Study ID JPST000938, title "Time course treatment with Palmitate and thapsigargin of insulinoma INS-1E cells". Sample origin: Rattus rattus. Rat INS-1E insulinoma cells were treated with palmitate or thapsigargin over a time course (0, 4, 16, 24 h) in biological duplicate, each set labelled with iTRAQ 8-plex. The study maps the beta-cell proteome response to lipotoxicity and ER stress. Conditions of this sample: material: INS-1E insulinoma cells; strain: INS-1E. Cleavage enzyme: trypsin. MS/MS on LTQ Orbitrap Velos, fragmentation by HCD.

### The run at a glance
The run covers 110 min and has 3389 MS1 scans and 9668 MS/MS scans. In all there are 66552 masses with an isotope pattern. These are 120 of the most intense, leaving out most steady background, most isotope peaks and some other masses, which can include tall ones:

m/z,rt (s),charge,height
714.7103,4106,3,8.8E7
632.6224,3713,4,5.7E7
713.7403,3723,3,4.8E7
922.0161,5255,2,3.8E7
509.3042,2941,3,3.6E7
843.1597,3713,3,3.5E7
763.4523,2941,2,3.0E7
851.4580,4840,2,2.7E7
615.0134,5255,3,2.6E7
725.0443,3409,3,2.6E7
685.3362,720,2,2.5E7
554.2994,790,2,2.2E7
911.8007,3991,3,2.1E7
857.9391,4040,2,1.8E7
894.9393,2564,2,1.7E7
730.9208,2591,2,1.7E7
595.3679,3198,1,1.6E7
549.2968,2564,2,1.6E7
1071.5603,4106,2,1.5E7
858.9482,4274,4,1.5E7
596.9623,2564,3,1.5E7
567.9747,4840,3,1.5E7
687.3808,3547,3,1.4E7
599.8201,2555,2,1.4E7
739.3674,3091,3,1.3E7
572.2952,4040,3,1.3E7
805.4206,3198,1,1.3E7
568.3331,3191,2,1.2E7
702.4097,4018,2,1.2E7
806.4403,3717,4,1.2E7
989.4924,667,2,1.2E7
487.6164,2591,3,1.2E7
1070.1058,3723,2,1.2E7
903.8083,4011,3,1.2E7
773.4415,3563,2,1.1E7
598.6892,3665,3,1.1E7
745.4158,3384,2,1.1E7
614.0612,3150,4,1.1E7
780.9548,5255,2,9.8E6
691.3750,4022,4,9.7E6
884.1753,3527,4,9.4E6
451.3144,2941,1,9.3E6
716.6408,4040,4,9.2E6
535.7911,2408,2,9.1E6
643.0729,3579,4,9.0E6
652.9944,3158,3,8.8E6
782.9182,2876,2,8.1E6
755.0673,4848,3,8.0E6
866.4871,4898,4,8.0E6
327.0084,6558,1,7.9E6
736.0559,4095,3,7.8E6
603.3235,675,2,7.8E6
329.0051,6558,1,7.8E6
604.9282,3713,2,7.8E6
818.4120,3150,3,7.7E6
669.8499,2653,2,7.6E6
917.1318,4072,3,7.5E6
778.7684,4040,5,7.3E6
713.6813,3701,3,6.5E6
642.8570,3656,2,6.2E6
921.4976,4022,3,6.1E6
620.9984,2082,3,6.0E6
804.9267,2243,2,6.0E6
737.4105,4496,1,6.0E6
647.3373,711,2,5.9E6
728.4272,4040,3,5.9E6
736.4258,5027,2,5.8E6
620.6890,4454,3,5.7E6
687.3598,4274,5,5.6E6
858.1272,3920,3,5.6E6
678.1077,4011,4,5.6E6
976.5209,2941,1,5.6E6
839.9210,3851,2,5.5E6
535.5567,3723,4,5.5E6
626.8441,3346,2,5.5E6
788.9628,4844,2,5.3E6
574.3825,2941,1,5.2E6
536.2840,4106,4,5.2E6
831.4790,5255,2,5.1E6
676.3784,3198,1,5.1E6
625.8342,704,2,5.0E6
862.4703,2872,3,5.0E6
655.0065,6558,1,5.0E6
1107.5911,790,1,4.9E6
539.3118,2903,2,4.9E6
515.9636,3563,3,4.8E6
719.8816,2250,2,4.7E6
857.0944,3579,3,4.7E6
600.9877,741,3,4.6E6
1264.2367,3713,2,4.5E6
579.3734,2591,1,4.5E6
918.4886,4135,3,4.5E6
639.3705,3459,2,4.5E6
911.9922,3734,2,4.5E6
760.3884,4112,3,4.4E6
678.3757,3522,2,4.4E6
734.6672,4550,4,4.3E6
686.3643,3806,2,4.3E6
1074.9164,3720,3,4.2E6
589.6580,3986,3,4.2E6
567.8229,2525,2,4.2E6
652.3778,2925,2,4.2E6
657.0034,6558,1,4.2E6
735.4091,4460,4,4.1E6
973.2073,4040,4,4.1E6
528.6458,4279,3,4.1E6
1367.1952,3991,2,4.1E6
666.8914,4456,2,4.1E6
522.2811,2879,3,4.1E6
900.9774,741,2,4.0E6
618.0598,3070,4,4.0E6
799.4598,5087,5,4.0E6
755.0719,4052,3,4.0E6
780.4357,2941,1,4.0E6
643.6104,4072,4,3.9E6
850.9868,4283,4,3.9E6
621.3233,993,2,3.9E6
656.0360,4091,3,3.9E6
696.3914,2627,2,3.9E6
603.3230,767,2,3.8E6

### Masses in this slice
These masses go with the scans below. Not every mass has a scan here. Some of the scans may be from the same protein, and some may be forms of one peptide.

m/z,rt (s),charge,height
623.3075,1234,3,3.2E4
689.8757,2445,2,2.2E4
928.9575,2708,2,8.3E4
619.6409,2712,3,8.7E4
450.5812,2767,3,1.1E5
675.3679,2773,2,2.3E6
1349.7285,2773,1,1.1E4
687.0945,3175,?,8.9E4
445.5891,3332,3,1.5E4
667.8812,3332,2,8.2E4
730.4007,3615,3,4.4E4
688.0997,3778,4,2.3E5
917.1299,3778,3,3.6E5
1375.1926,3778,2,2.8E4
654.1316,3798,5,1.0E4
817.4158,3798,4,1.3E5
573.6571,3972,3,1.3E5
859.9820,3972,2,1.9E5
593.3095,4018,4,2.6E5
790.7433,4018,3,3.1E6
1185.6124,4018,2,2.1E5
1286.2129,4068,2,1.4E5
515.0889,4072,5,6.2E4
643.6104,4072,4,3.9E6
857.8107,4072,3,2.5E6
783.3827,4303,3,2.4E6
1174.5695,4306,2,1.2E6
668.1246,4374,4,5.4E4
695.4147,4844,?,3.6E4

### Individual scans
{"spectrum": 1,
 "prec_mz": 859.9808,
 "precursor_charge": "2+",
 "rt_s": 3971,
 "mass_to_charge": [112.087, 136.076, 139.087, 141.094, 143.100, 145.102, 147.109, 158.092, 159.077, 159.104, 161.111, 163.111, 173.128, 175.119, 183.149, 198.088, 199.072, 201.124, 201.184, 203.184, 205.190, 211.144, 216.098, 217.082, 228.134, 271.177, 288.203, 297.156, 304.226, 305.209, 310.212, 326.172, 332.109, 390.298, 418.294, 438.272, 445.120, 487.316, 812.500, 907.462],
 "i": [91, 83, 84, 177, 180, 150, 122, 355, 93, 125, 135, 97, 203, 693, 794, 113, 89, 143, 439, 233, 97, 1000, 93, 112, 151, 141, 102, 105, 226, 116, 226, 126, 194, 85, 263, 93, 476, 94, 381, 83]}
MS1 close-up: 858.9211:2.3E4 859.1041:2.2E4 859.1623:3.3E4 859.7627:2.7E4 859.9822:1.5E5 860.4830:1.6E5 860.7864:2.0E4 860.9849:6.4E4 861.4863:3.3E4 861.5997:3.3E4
Likeliest peptide: [iTRAQ8plex]-LSASEDPLVQSLR, 0.90
Source protein: Lanosterol synthase (Lss, P48450, Rattus norvegicus)
Annotated peaks:
y1+ +R: 175.119
y2+ +L: 288.203
y7+: 812.500
b1+ +[iTRAQ8plex]-L: 418.294
b6+: 907.462
y1-NH3+: 158.092
y2-NH3+: 271.177
b2-H2O+: 487.316
a1+: 390.298
PLV internal: 310.212
DPL internal: 326.172
SED internal: 332.109
PLVQ internal: 438.272
immonium R-NH3: 112.087
tag ion: 305.209

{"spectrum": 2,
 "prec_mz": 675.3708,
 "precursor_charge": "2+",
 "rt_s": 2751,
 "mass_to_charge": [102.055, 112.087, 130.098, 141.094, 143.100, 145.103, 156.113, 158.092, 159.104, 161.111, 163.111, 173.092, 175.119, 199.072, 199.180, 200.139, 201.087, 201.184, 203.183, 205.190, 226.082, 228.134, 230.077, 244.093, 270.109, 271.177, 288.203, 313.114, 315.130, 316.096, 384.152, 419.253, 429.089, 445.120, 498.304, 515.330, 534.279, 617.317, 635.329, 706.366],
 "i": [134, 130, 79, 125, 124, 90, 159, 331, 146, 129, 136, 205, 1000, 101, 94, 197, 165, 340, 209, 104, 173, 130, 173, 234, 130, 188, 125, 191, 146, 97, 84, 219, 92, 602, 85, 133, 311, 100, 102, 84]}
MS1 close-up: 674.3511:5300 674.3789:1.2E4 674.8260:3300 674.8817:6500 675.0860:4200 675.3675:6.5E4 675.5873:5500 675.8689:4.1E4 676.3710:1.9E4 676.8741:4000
Likeliest peptide: [iTRAQ8plex]-NDTAENLLR, 0.99
Source protein: Inositol-3-phosphate synthase 1 (Isyna1, Q6AYK3, Rattus norvegicus)
Annotated peaks:
y1+ +R: 175.119
y2+ +L: 288.203
y4+ +NL: 515.330
b1+ +[iTRAQ8plex]-N: 419.253
b2+ +D: 534.279
b3+ +T: 635.329
b4+ +A: 706.366
y1-NH3+: 158.092
y2-NH3+: 271.177
y4-NH3+: 498.304
b3-H2O+: 617.317
AEN internal: 315.130
immonium E: 102.055
immonium R-NH3: 112.087

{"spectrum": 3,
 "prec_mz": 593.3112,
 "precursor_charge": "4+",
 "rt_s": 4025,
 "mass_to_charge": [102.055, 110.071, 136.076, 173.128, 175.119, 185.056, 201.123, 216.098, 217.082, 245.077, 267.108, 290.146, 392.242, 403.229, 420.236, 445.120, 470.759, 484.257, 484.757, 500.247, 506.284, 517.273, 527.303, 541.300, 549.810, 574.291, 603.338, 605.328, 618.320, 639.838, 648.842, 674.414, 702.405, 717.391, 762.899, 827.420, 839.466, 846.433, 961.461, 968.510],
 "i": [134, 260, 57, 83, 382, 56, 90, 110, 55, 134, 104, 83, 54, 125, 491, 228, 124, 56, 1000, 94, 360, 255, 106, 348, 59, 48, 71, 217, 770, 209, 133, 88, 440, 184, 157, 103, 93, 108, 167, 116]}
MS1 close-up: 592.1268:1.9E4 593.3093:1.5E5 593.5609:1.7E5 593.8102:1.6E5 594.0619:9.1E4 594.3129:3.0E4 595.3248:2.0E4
Likeliest peptide: [iTRAQ8plex]-SNPVHEIQSLDEVTNLDR, 0.99
Source protein: Endoplasmic reticulum resident protein 44 (Erp44, A6KJF6, Rattus norvegicus)
Annotated peaks:
y1+ +R: 175.119
y2+ +D: 290.146
y3+ +L: 403.229
y4+ +N: 517.273
y5+ +T: 618.320
y6+ +V: 717.391
y7+ +E: 846.433
y8+ +D: 961.461
b1+ +[iTRAQ8plex]-S: 392.242
b2+ +N: 506.284
b3+ +P: 603.338
b4+ +V: 702.405
b5+ +H: 839.466
b5++: 420.236
b6+ +E: 968.510
b6++: 484.757
b7++ +I: 541.300
b8++ +Q: 605.328
b9++ +S: 648.842
b11++ +LD: 762.899
b12++ +E: 827.420
y4-NH3+: 500.247
b9-H2O++: 639.838
a4+: 674.414
SL-CO internal: 173.128
SL internal: 201.123
QS internal: 216.098
DE-CO internal: 217.082
DE internal: 245.077
HE internal: 267.108
immonium E: 102.055
immonium H: 110.071

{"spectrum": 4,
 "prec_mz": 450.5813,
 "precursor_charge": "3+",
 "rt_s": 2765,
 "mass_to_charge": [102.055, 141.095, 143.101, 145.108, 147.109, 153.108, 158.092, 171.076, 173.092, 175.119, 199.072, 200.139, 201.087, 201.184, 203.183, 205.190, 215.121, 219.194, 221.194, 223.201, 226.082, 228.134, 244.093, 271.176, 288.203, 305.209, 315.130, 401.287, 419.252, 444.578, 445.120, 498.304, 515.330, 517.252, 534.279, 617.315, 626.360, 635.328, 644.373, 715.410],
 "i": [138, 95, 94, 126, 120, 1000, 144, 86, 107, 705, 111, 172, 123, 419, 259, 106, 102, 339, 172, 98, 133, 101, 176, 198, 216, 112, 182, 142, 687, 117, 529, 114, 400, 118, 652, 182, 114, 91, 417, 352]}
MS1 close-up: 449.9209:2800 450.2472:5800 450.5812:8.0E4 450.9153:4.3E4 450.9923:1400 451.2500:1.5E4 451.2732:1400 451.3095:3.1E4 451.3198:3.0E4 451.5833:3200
The same neutral mass as scan 2, in a different charge state and at about the same time. Shared peaks include scan 2's b1+, b2+, b3+, y1+, y2+ and y4+.
Likeliest peptide: [iTRAQ8plex]-NDTAENLLR, 0.99
Source protein: Inositol-3-phosphate synthase 1 (Isyna1, Q6AYK3, Rattus norvegicus)
Annotated peaks:
y1+ +R: 175.119
y2+ +L: 288.203
y3+ +L: 401.287
y4+ +N: 515.330
y5+ +E: 644.373
y6+ +A: 715.410
b1+ +[iTRAQ8plex]-N: 419.252
b2+ +D: 534.279
b3+ +T: 635.328
y1-NH3+: 158.092
y2-NH3+: 271.176
y4-NH3+: 498.304
y5-H2O+: 626.360
b2-NH3+: 517.252
b3-H2O+: 617.315
prec-H2O+++: 444.578
TA internal: 173.092
NL-CO internal: 200.139
AE internal: 201.087
EN-H2O internal: 226.082
NL internal: 228.134
EN internal: 244.093
AEN internal: 315.130
immonium E: 102.055
tag ion: 305.209

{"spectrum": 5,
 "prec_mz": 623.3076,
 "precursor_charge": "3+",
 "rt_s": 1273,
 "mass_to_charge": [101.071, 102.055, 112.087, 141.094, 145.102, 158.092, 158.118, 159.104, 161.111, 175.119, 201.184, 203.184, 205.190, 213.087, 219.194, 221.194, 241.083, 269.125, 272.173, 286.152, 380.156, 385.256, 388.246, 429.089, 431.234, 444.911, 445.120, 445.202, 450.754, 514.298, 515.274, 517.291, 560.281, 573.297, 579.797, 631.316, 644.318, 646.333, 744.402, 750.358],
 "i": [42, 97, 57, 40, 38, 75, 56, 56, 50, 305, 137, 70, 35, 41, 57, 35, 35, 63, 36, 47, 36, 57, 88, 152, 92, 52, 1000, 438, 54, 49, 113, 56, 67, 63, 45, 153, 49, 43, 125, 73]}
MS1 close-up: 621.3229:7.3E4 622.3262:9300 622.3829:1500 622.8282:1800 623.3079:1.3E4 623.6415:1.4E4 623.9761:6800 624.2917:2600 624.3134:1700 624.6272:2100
Likeliest peptide: [iTRAQ8plex]-M[Oxidation]EEEERLAEQQR, 0.99
Source protein: Plectin (Plec, P30427, Rattus norvegicus)
Annotated peaks:
y1+ +R: 175.119
y3+ +QQ: 431.234
y4+ +E: 560.281
y5+ +A: 631.316
y6+ +L: 744.402
y7++ +R: 450.754
y8++ +E: 515.274
y9++ +E: 579.797
y10++ +E: 644.318
y1-NH3+: 158.092
y2-NH3+: 286.152
b2-CH4SO+: 517.291
b3-CH4SO+: 646.333
immonium Q: 101.071
immonium E: 102.055
immonium R-NH3: 112.087

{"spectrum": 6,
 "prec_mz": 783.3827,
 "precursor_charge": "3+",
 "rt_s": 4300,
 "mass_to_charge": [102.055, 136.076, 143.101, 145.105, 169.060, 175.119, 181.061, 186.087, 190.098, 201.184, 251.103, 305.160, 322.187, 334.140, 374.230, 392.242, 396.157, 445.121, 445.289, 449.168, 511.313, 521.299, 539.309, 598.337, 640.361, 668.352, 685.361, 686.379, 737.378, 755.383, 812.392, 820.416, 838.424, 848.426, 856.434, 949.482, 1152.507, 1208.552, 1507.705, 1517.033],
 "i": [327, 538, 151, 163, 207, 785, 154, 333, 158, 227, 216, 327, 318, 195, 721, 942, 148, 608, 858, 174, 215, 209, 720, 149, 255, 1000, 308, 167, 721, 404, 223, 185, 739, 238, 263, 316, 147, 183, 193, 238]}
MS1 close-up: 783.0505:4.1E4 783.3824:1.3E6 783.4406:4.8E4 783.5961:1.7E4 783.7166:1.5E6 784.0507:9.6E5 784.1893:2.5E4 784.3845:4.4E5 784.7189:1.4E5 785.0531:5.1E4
Likeliest peptide: [iTRAQ8plex]-SFESTVGQGSDTYSYIFR, 0.99
Source protein: Cation-dependent mannose-6-phosphate receptor (M6pr, Q6AY20, Rattus norvegicus)
Annotated peaks:
y1+ +R: 175.119
y2+ +F: 322.187
y4+ +YI: 598.337
y5+ +S: 685.361
y6+ +Y: 848.426
y7+ +T: 949.482
y10+ +GSD: 1208.552
b1+ +[iTRAQ8plex]-S: 392.242
b2+ +F: 539.309
b3+ +E: 668.352
b4+ +S: 755.383
b5+ +T: 856.434
y2-NH3+: 305.160
b2-H2O+: 521.299
b4-H2O+: 737.378
b5-H2O+: 838.424
a2+: 511.313
a3+: 640.361
GQ internal: 186.087
YS internal: 251.103
immonium E: 102.055
immonium Y: 136.076

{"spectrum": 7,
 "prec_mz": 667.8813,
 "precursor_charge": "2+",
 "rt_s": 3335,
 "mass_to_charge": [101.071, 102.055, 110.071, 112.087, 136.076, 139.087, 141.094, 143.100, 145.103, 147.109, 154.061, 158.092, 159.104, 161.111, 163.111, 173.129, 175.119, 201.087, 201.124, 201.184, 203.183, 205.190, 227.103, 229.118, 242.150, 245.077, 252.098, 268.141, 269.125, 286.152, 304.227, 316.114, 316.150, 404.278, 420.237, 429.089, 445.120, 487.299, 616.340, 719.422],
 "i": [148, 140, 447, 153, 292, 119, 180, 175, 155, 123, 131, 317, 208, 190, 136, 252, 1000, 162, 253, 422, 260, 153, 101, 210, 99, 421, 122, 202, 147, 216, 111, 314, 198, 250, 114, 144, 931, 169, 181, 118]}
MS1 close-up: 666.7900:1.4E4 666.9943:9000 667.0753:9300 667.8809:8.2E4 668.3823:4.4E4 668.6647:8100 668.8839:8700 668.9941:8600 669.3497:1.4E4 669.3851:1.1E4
Likeliest peptide: [iTRAQ8plex]-VSLDEALQR, 0.99
Source protein: Plectin (Plec, P30427, Rattus norvegicus)
Annotated peaks:
y1+ +R: 175.119
y4+ +ALQ: 487.299
y5+ +E: 616.340
b1+ +[iTRAQ8plex]-V: 404.278
b4+ +SLD: 719.422
y1-NH3+: 158.092
y2-NH3+: 286.152
DEA internal: 316.114
SLD internal: 316.150
immonium Q: 101.071
immonium E: 102.055
immonium R-NH3: 112.087

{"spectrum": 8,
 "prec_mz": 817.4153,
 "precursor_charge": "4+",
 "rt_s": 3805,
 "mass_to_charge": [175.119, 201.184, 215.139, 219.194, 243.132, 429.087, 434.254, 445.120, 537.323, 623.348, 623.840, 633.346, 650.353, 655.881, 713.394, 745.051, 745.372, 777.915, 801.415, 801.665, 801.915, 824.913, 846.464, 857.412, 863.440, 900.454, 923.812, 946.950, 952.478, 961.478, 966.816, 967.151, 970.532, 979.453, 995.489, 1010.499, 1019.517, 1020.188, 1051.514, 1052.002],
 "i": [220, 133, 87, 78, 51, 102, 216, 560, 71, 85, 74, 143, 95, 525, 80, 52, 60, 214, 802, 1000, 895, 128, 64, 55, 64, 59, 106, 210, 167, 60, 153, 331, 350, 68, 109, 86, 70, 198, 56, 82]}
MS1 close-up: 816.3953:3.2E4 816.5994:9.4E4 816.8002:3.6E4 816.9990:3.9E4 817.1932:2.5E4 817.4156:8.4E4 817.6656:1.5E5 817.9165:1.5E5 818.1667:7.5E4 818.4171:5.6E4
Likeliest peptide: [iTRAQ8plex]-EAQVNVRM[Oxidation]DSFDEDLARPSGLLAQER, 0.90
Source protein: Thyroid hormone receptor-associated protein 3 (Thrap3, Q5M7V8, Rattus norvegicus)
Annotated peaks:
y1+ +R: 175.119
y9+: 970.532
y12++ +LAR: 655.881
y13++ +D: 713.394
y14++ +E: 777.915
y17++ +SFD: 952.478
b1+ +[iTRAQ8plex]-E: 434.254
b3+ +AQ: 633.346
b5+ +VN: 846.464
y16-NH3++: 900.454
prec-CH4SO++++: 801.415
prec-CH4SO++++ isotope: 801.665
prec-CH4SO++++ 2nd isotope: 801.915

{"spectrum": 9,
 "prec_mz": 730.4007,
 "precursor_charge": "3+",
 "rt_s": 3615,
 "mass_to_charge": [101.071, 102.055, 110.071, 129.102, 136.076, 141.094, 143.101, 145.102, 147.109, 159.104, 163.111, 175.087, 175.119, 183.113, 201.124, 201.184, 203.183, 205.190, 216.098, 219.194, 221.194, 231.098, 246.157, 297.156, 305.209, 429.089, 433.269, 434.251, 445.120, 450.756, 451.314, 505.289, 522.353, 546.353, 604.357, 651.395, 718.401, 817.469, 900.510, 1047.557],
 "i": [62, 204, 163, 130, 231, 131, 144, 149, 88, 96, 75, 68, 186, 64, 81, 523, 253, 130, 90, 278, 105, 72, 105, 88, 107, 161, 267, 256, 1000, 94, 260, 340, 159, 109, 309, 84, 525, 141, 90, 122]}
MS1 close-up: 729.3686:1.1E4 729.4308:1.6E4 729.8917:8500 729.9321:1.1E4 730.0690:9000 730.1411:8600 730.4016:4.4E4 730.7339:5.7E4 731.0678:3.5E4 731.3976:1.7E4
Likeliest peptide: [iTRAQ8plex]-EAVNVTEISQYEAK[iTRAQ8plex], 0.99
Source protein: Family with sequence similarity 169, member A (Fam169a, A0A8I6G2A6, Rattus norvegicus)
Annotated peaks:
y1+ +K[iTRAQ8plex]: 451.314
y2+ +A: 522.353
y3+ +E: 651.395
b1+ +[iTRAQ8plex]-E: 434.251
b2+ +A: 505.289
b3+ +V: 604.357
b4+ +N: 718.401
b5+ +V: 817.469
b7+ +TE: 1047.557
b6-H2O+: 900.510
immonium Q: 101.071
immonium E: 102.055
immonium Y: 136.076
tag ion: 305.209

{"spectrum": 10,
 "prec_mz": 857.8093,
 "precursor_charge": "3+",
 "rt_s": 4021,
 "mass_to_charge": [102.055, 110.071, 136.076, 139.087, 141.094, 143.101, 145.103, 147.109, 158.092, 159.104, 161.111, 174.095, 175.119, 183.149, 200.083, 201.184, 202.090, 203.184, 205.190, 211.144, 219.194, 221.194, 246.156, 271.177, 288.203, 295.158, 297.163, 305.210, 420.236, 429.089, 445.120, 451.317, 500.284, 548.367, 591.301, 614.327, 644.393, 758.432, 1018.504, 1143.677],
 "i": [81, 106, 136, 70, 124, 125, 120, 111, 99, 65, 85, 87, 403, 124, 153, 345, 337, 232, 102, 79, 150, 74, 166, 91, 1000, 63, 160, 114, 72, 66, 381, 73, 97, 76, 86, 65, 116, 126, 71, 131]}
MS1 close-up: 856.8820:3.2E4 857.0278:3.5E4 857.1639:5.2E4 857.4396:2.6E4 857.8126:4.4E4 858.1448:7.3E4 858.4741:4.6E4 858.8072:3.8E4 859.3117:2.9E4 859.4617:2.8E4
Likeliest peptide: [iTRAQ8plex]-PLENLEEEGLPK[iTRAQ8plex]NPDLR, 0.90
Source protein: 26S proteasome non-ATPase regulatory subunit 6 (Psmd6, Q6PCT9, Rattus norvegicus)
Annotated peaks:
y1+ +R: 175.119
y2+ +L: 288.203
y4+ +PD: 500.284
y5+ +N: 614.327
y7+ +PK[iTRAQ8plex]: 1143.677
b3+ +[iTRAQ8plex]-PLE: 644.393
b4+ +N: 758.432
y1-NH3+: 158.092
y2-NH3+: 271.177
immonium E: 102.055
tag ion: 305.210

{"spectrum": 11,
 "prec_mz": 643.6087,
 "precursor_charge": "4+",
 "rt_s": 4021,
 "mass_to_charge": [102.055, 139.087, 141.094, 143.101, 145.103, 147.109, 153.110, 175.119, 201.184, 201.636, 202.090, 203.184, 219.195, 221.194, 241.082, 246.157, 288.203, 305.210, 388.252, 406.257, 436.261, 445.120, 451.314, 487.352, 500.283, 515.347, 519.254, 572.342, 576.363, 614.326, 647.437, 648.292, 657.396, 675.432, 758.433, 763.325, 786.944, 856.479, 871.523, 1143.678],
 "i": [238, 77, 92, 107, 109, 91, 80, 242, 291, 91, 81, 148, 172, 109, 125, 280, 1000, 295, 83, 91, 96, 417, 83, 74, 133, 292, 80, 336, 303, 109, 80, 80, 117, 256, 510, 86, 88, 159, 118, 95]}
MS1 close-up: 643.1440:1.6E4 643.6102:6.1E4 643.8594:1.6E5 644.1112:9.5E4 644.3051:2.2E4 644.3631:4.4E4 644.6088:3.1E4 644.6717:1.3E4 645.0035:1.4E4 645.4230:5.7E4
Same neutral mass as scan 10, in a different charge state and at about the same time. Shared peaks include that scan's b4+, y1+, y2+, y4+, y5+ and y7+.
Likeliest peptide: [iTRAQ8plex]-PLENLEEEGLPK[iTRAQ8plex]NPDLR, 0.99
Source protein: 26S proteasome non-ATPase regulatory subunit 6 (Psmd6, Q6PCT9, Rattus norvegicus)
Annotated peaks:
y1+ +R: 175.119
y2+ +L: 288.203
y4+ +PD: 500.283
y5+ +N: 614.326
y7+ +PK[iTRAQ8plex]: 1143.678
y7++: 572.342
y9++ +GL: 657.396
b2+ +[iTRAQ8plex]-PL: 515.347
b4+ +EN: 758.433
b5+ +L: 871.523
a2+: 487.352
PK[iTRAQ8plex]NPD internal: 856.479
immonium E: 102.055
tag ion: 305.210

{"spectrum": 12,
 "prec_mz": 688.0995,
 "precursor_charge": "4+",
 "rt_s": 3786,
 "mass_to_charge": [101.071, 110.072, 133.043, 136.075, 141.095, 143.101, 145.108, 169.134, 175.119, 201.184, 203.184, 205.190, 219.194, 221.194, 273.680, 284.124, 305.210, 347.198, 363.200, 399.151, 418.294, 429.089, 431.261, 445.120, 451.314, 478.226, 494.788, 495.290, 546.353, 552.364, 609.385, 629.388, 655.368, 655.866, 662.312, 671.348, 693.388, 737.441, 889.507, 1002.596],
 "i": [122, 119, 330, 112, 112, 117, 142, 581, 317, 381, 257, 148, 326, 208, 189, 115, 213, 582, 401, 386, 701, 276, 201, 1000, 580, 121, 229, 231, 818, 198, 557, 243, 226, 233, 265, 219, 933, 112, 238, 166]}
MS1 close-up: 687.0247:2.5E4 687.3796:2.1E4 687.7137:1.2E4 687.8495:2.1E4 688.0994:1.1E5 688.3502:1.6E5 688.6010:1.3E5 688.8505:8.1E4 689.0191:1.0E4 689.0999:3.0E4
Likeliest peptide: [iTRAQ8plex]-LQM[Oxidation]PVLGM[Oxidation]TPADDFC[Carbamidomethyl]QGTK[iTRAQ8plex], 0.99
Source protein: Dihydropyrimidinase-related protein 4 (Dpysl4, Q62951, Rattus norvegicus)
Annotated peaks:
y1+ +K[iTRAQ8plex]: 451.314
y2+ +T: 552.364
y3+ +G: 609.385
y4+ +Q: 737.441
b1+ +[iTRAQ8plex]-L: 418.294
b2+ +Q: 546.353
b3+ +M[Oxidation]: 693.388
b5+ +PV: 889.507
b6+ +L: 1002.596
b3-CH4SO+: 629.388
PAD internal: 284.124
PADD internal: 399.151
immonium Q: 101.071
immonium C(cam): 133.043
tag ion: 305.210

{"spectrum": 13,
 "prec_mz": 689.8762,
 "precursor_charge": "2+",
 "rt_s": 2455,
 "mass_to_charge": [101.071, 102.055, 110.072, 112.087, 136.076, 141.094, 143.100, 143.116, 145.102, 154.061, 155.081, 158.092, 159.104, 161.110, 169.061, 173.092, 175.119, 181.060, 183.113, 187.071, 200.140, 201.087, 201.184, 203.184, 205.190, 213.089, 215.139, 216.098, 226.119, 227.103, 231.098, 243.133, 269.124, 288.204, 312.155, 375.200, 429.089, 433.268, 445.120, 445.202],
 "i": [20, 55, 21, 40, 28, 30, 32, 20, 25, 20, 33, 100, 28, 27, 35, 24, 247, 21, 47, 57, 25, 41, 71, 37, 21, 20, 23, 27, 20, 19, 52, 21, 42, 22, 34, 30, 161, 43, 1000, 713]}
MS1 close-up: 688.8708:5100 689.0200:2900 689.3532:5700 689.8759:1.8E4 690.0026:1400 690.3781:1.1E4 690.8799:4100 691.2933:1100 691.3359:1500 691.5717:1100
Likeliest peptide: [iTRAQ8plex]-QVTELEAER, 0.90
Source protein: TNFAIP3-interacting protein 1 (Tnip1, A6HEJ9, Rattus norvegicus)
Annotated peaks:
y1+ +R: 175.119
y3+ +AE: 375.200
b1+ +[iTRAQ8plex]-Q: 433.268
y1-NH3+: 158.092
immonium Q: 101.071
immonium E: 102.055
immonium R-NH3: 112.087

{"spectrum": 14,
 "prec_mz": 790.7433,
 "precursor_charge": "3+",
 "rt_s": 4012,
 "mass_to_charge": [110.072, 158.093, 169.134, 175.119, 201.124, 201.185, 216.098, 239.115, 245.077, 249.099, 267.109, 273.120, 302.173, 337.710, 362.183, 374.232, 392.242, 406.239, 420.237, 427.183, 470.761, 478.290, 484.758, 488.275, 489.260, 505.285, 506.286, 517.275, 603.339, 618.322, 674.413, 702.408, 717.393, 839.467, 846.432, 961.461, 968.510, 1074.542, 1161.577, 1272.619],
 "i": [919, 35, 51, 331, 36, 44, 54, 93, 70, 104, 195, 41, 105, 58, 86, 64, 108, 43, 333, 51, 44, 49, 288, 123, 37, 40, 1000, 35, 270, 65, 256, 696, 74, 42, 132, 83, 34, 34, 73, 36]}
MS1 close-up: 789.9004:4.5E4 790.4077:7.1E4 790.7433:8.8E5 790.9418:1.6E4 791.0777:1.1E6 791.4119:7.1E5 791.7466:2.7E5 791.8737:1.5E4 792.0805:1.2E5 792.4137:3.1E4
Same neutral mass as scan 3, in a different charge state and at about the same time. Shared peaks include that scan's b6+, b6++, y1+, y4+, y5+, y6+, y7+ and y8+.
Likeliest peptide: [iTRAQ8plex]-SNPVHEIQSLDEVTNLDR, 0.99
Source protein: Endoplasmic reticulum resident protein 44 (Erp44, A6KJF6, Rattus norvegicus)
Annotated peaks:
y1+ +R: 175.119
y4+ +NLD: 517.275
y5+ +T: 618.322
y6+ +V: 717.393
y7+ +E: 846.432
y8+ +D: 961.461
y9+ +L: 1074.542
y10+ +S: 1161.577
b1+ +[iTRAQ8plex]-S: 392.242
b2+ +N: 506.286
b3+ +P: 603.339
b4+ +V: 702.408
b5+ +H: 839.467
b5++: 420.237
b6+ +E: 968.510
b6++: 484.758
y1-NH3+: 158.093
y2-NH3+: 273.120
y11-NH3+: 1272.619
b2-H2O+: 488.275
b2-NH3+: 489.260
a2+: 478.290
a4+: 674.413
SL internal: 201.124
QS internal: 216.098
HE-CO internal: 239.115
DE internal: 245.077
HE-H2O internal: 249.099
HE internal: 267.109
immonium H: 110.072

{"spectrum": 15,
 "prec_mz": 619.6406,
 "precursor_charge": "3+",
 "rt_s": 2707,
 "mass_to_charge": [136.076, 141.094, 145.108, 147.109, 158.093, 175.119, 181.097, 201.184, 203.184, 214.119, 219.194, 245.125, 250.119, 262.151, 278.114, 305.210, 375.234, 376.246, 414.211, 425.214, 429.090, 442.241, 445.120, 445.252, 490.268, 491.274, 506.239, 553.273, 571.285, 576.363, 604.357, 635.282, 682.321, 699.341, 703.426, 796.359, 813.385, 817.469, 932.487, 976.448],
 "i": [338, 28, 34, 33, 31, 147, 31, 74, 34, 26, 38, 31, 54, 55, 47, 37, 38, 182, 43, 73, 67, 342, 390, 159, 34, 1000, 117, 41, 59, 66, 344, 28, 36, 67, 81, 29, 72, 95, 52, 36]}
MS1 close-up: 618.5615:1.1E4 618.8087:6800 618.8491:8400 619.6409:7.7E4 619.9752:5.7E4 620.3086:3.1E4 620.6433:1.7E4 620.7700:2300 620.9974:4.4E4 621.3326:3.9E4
Likeliest peptide: [iTRAQ8plex]-ADIVNYNQEPM[Oxidation]SR, 0.99
Source protein: Ras-related protein Rab-28 (Rab28, P51158, Rattus norvegicus)
Annotated peaks:
y1+ +R: 175.119
y2+ +S: 262.151
y4+ +PM[Oxidation]: 506.239
y5+ +E: 635.282
b1+ +[iTRAQ8plex]-A: 376.246
b2+ +D: 491.274
b3+ +I: 604.357
b4+ +V: 703.426
b5+ +N: 817.469
y1-NH3+: 158.093
y2-NH3+: 245.125
y4-CH4SO+: 442.241
y5-CH4SO+: 571.285
y6-CH4SO+: 699.341
y7-CH4SO+: 813.385
y8-CH4SO+: 976.448
a3+: 576.363
VN internal: 214.119
NY-CO internal: 250.119
NY internal: 278.114
IVNY internal: 490.268
immonium Y: 136.076
tag ion: 305.210

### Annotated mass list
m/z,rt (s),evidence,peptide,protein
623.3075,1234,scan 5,[iTRAQ8plex]-M[Oxidation]EEEERLAEQQR,Plec
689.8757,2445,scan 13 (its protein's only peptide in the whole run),[iTRAQ8plex]-QVTELEAER,Tnip1 (rests on one peptide)
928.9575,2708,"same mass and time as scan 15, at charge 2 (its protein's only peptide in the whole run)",[iTRAQ8plex]-ADIVNYNQEPM[Oxidation]SR,Rab28 (rests on one peptide)
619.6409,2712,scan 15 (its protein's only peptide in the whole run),[iTRAQ8plex]-ADIVNYNQEPM[Oxidation]SR,Rab28 (rests on one peptide)
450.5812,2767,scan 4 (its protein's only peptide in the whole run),[iTRAQ8plex]-NDTAENLLR,Isyna1 (rests on one peptide)
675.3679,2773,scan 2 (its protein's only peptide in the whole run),[iTRAQ8plex]-NDTAENLLR,Isyna1 (rests on one peptide)
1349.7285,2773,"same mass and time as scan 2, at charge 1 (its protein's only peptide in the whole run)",[iTRAQ8plex]-NDTAENLLR,Isyna1 (rests on one peptide)
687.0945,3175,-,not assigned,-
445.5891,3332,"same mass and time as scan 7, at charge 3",[iTRAQ8plex]-VSLDEALQR,Plec
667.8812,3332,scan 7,[iTRAQ8plex]-VSLDEALQR,Plec
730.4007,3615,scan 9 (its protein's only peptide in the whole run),[iTRAQ8plex]-EAVNVTEISQYEAK[iTRAQ8plex],Fam169a (rests on one peptide)
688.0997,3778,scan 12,[iTRAQ8plex]-LQM[Oxidation]PVLGM[Oxidation]TPADDFC[Carbamidomethyl]QGTK[iTRAQ8plex],Dpysl4
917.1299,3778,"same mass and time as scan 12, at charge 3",[iTRAQ8plex]-LQM[Oxidation]PVLGM[Oxidation]TPADDFC[Carbamidomethyl]QGTK[iTRAQ8plex],Dpysl4
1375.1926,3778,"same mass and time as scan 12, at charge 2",[iTRAQ8plex]-LQM[Oxidation]PVLGM[Oxidation]TPADDFC[Carbamidomethyl]QGTK[iTRAQ8plex],Dpysl4
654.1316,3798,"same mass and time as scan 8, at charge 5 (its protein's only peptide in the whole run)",[iTRAQ8plex]-EAQVNVRM[Oxidation]DSFDEDLARPSGLLAQER,Thrap3 (rests on one peptide)
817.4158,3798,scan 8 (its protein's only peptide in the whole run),[iTRAQ8plex]-EAQVNVRM[Oxidation]DSFDEDLARPSGLLAQER,Thrap3 (rests on one peptide)
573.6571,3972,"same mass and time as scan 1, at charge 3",[iTRAQ8plex]-LSASEDPLVQSLR,Lss
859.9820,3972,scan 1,[iTRAQ8plex]-LSASEDPLVQSLR,Lss
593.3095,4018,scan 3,[iTRAQ8plex]-SNPVHEIQSLDEVTNLDR,Erp44
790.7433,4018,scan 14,[iTRAQ8plex]-SNPVHEIQSLDEVTNLDR,Erp44
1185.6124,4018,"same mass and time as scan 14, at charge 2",[iTRAQ8plex]-SNPVHEIQSLDEVTNLDR,Erp44
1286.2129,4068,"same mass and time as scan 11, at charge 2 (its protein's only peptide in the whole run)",[iTRAQ8plex]-PLENLEEEGLPK[iTRAQ8plex]NPDLR,Psmd6 (rests on one peptide)
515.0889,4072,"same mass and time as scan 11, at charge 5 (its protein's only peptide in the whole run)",[iTRAQ8plex]-PLENLEEEGLPK[iTRAQ8plex]NPDLR,Psmd6 (rests on one peptide)
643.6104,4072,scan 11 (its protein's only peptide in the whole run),[iTRAQ8plex]-PLENLEEEGLPK[iTRAQ8plex]NPDLR,Psmd6 (rests on one peptide)
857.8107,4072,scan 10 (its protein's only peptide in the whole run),[iTRAQ8plex]-PLENLEEEGLPK[iTRAQ8plex]NPDLR,Psmd6 (rests on one peptide)
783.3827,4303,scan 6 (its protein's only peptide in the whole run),[iTRAQ8plex]-SFESTVGQGSDTYSYIFR,M6pr (rests on one peptide)
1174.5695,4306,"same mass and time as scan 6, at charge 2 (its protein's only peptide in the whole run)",[iTRAQ8plex]-SFESTVGQGSDTYSYIFR,M6pr (rests on one peptide)
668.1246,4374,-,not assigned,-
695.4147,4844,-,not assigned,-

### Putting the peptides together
- Scans 5 and 7: 2 peptides of Plectin (Plec, P30427, Rattus norvegicus). These scans cover residues 1484-1495 and 4546-4554 of its 4687 residues.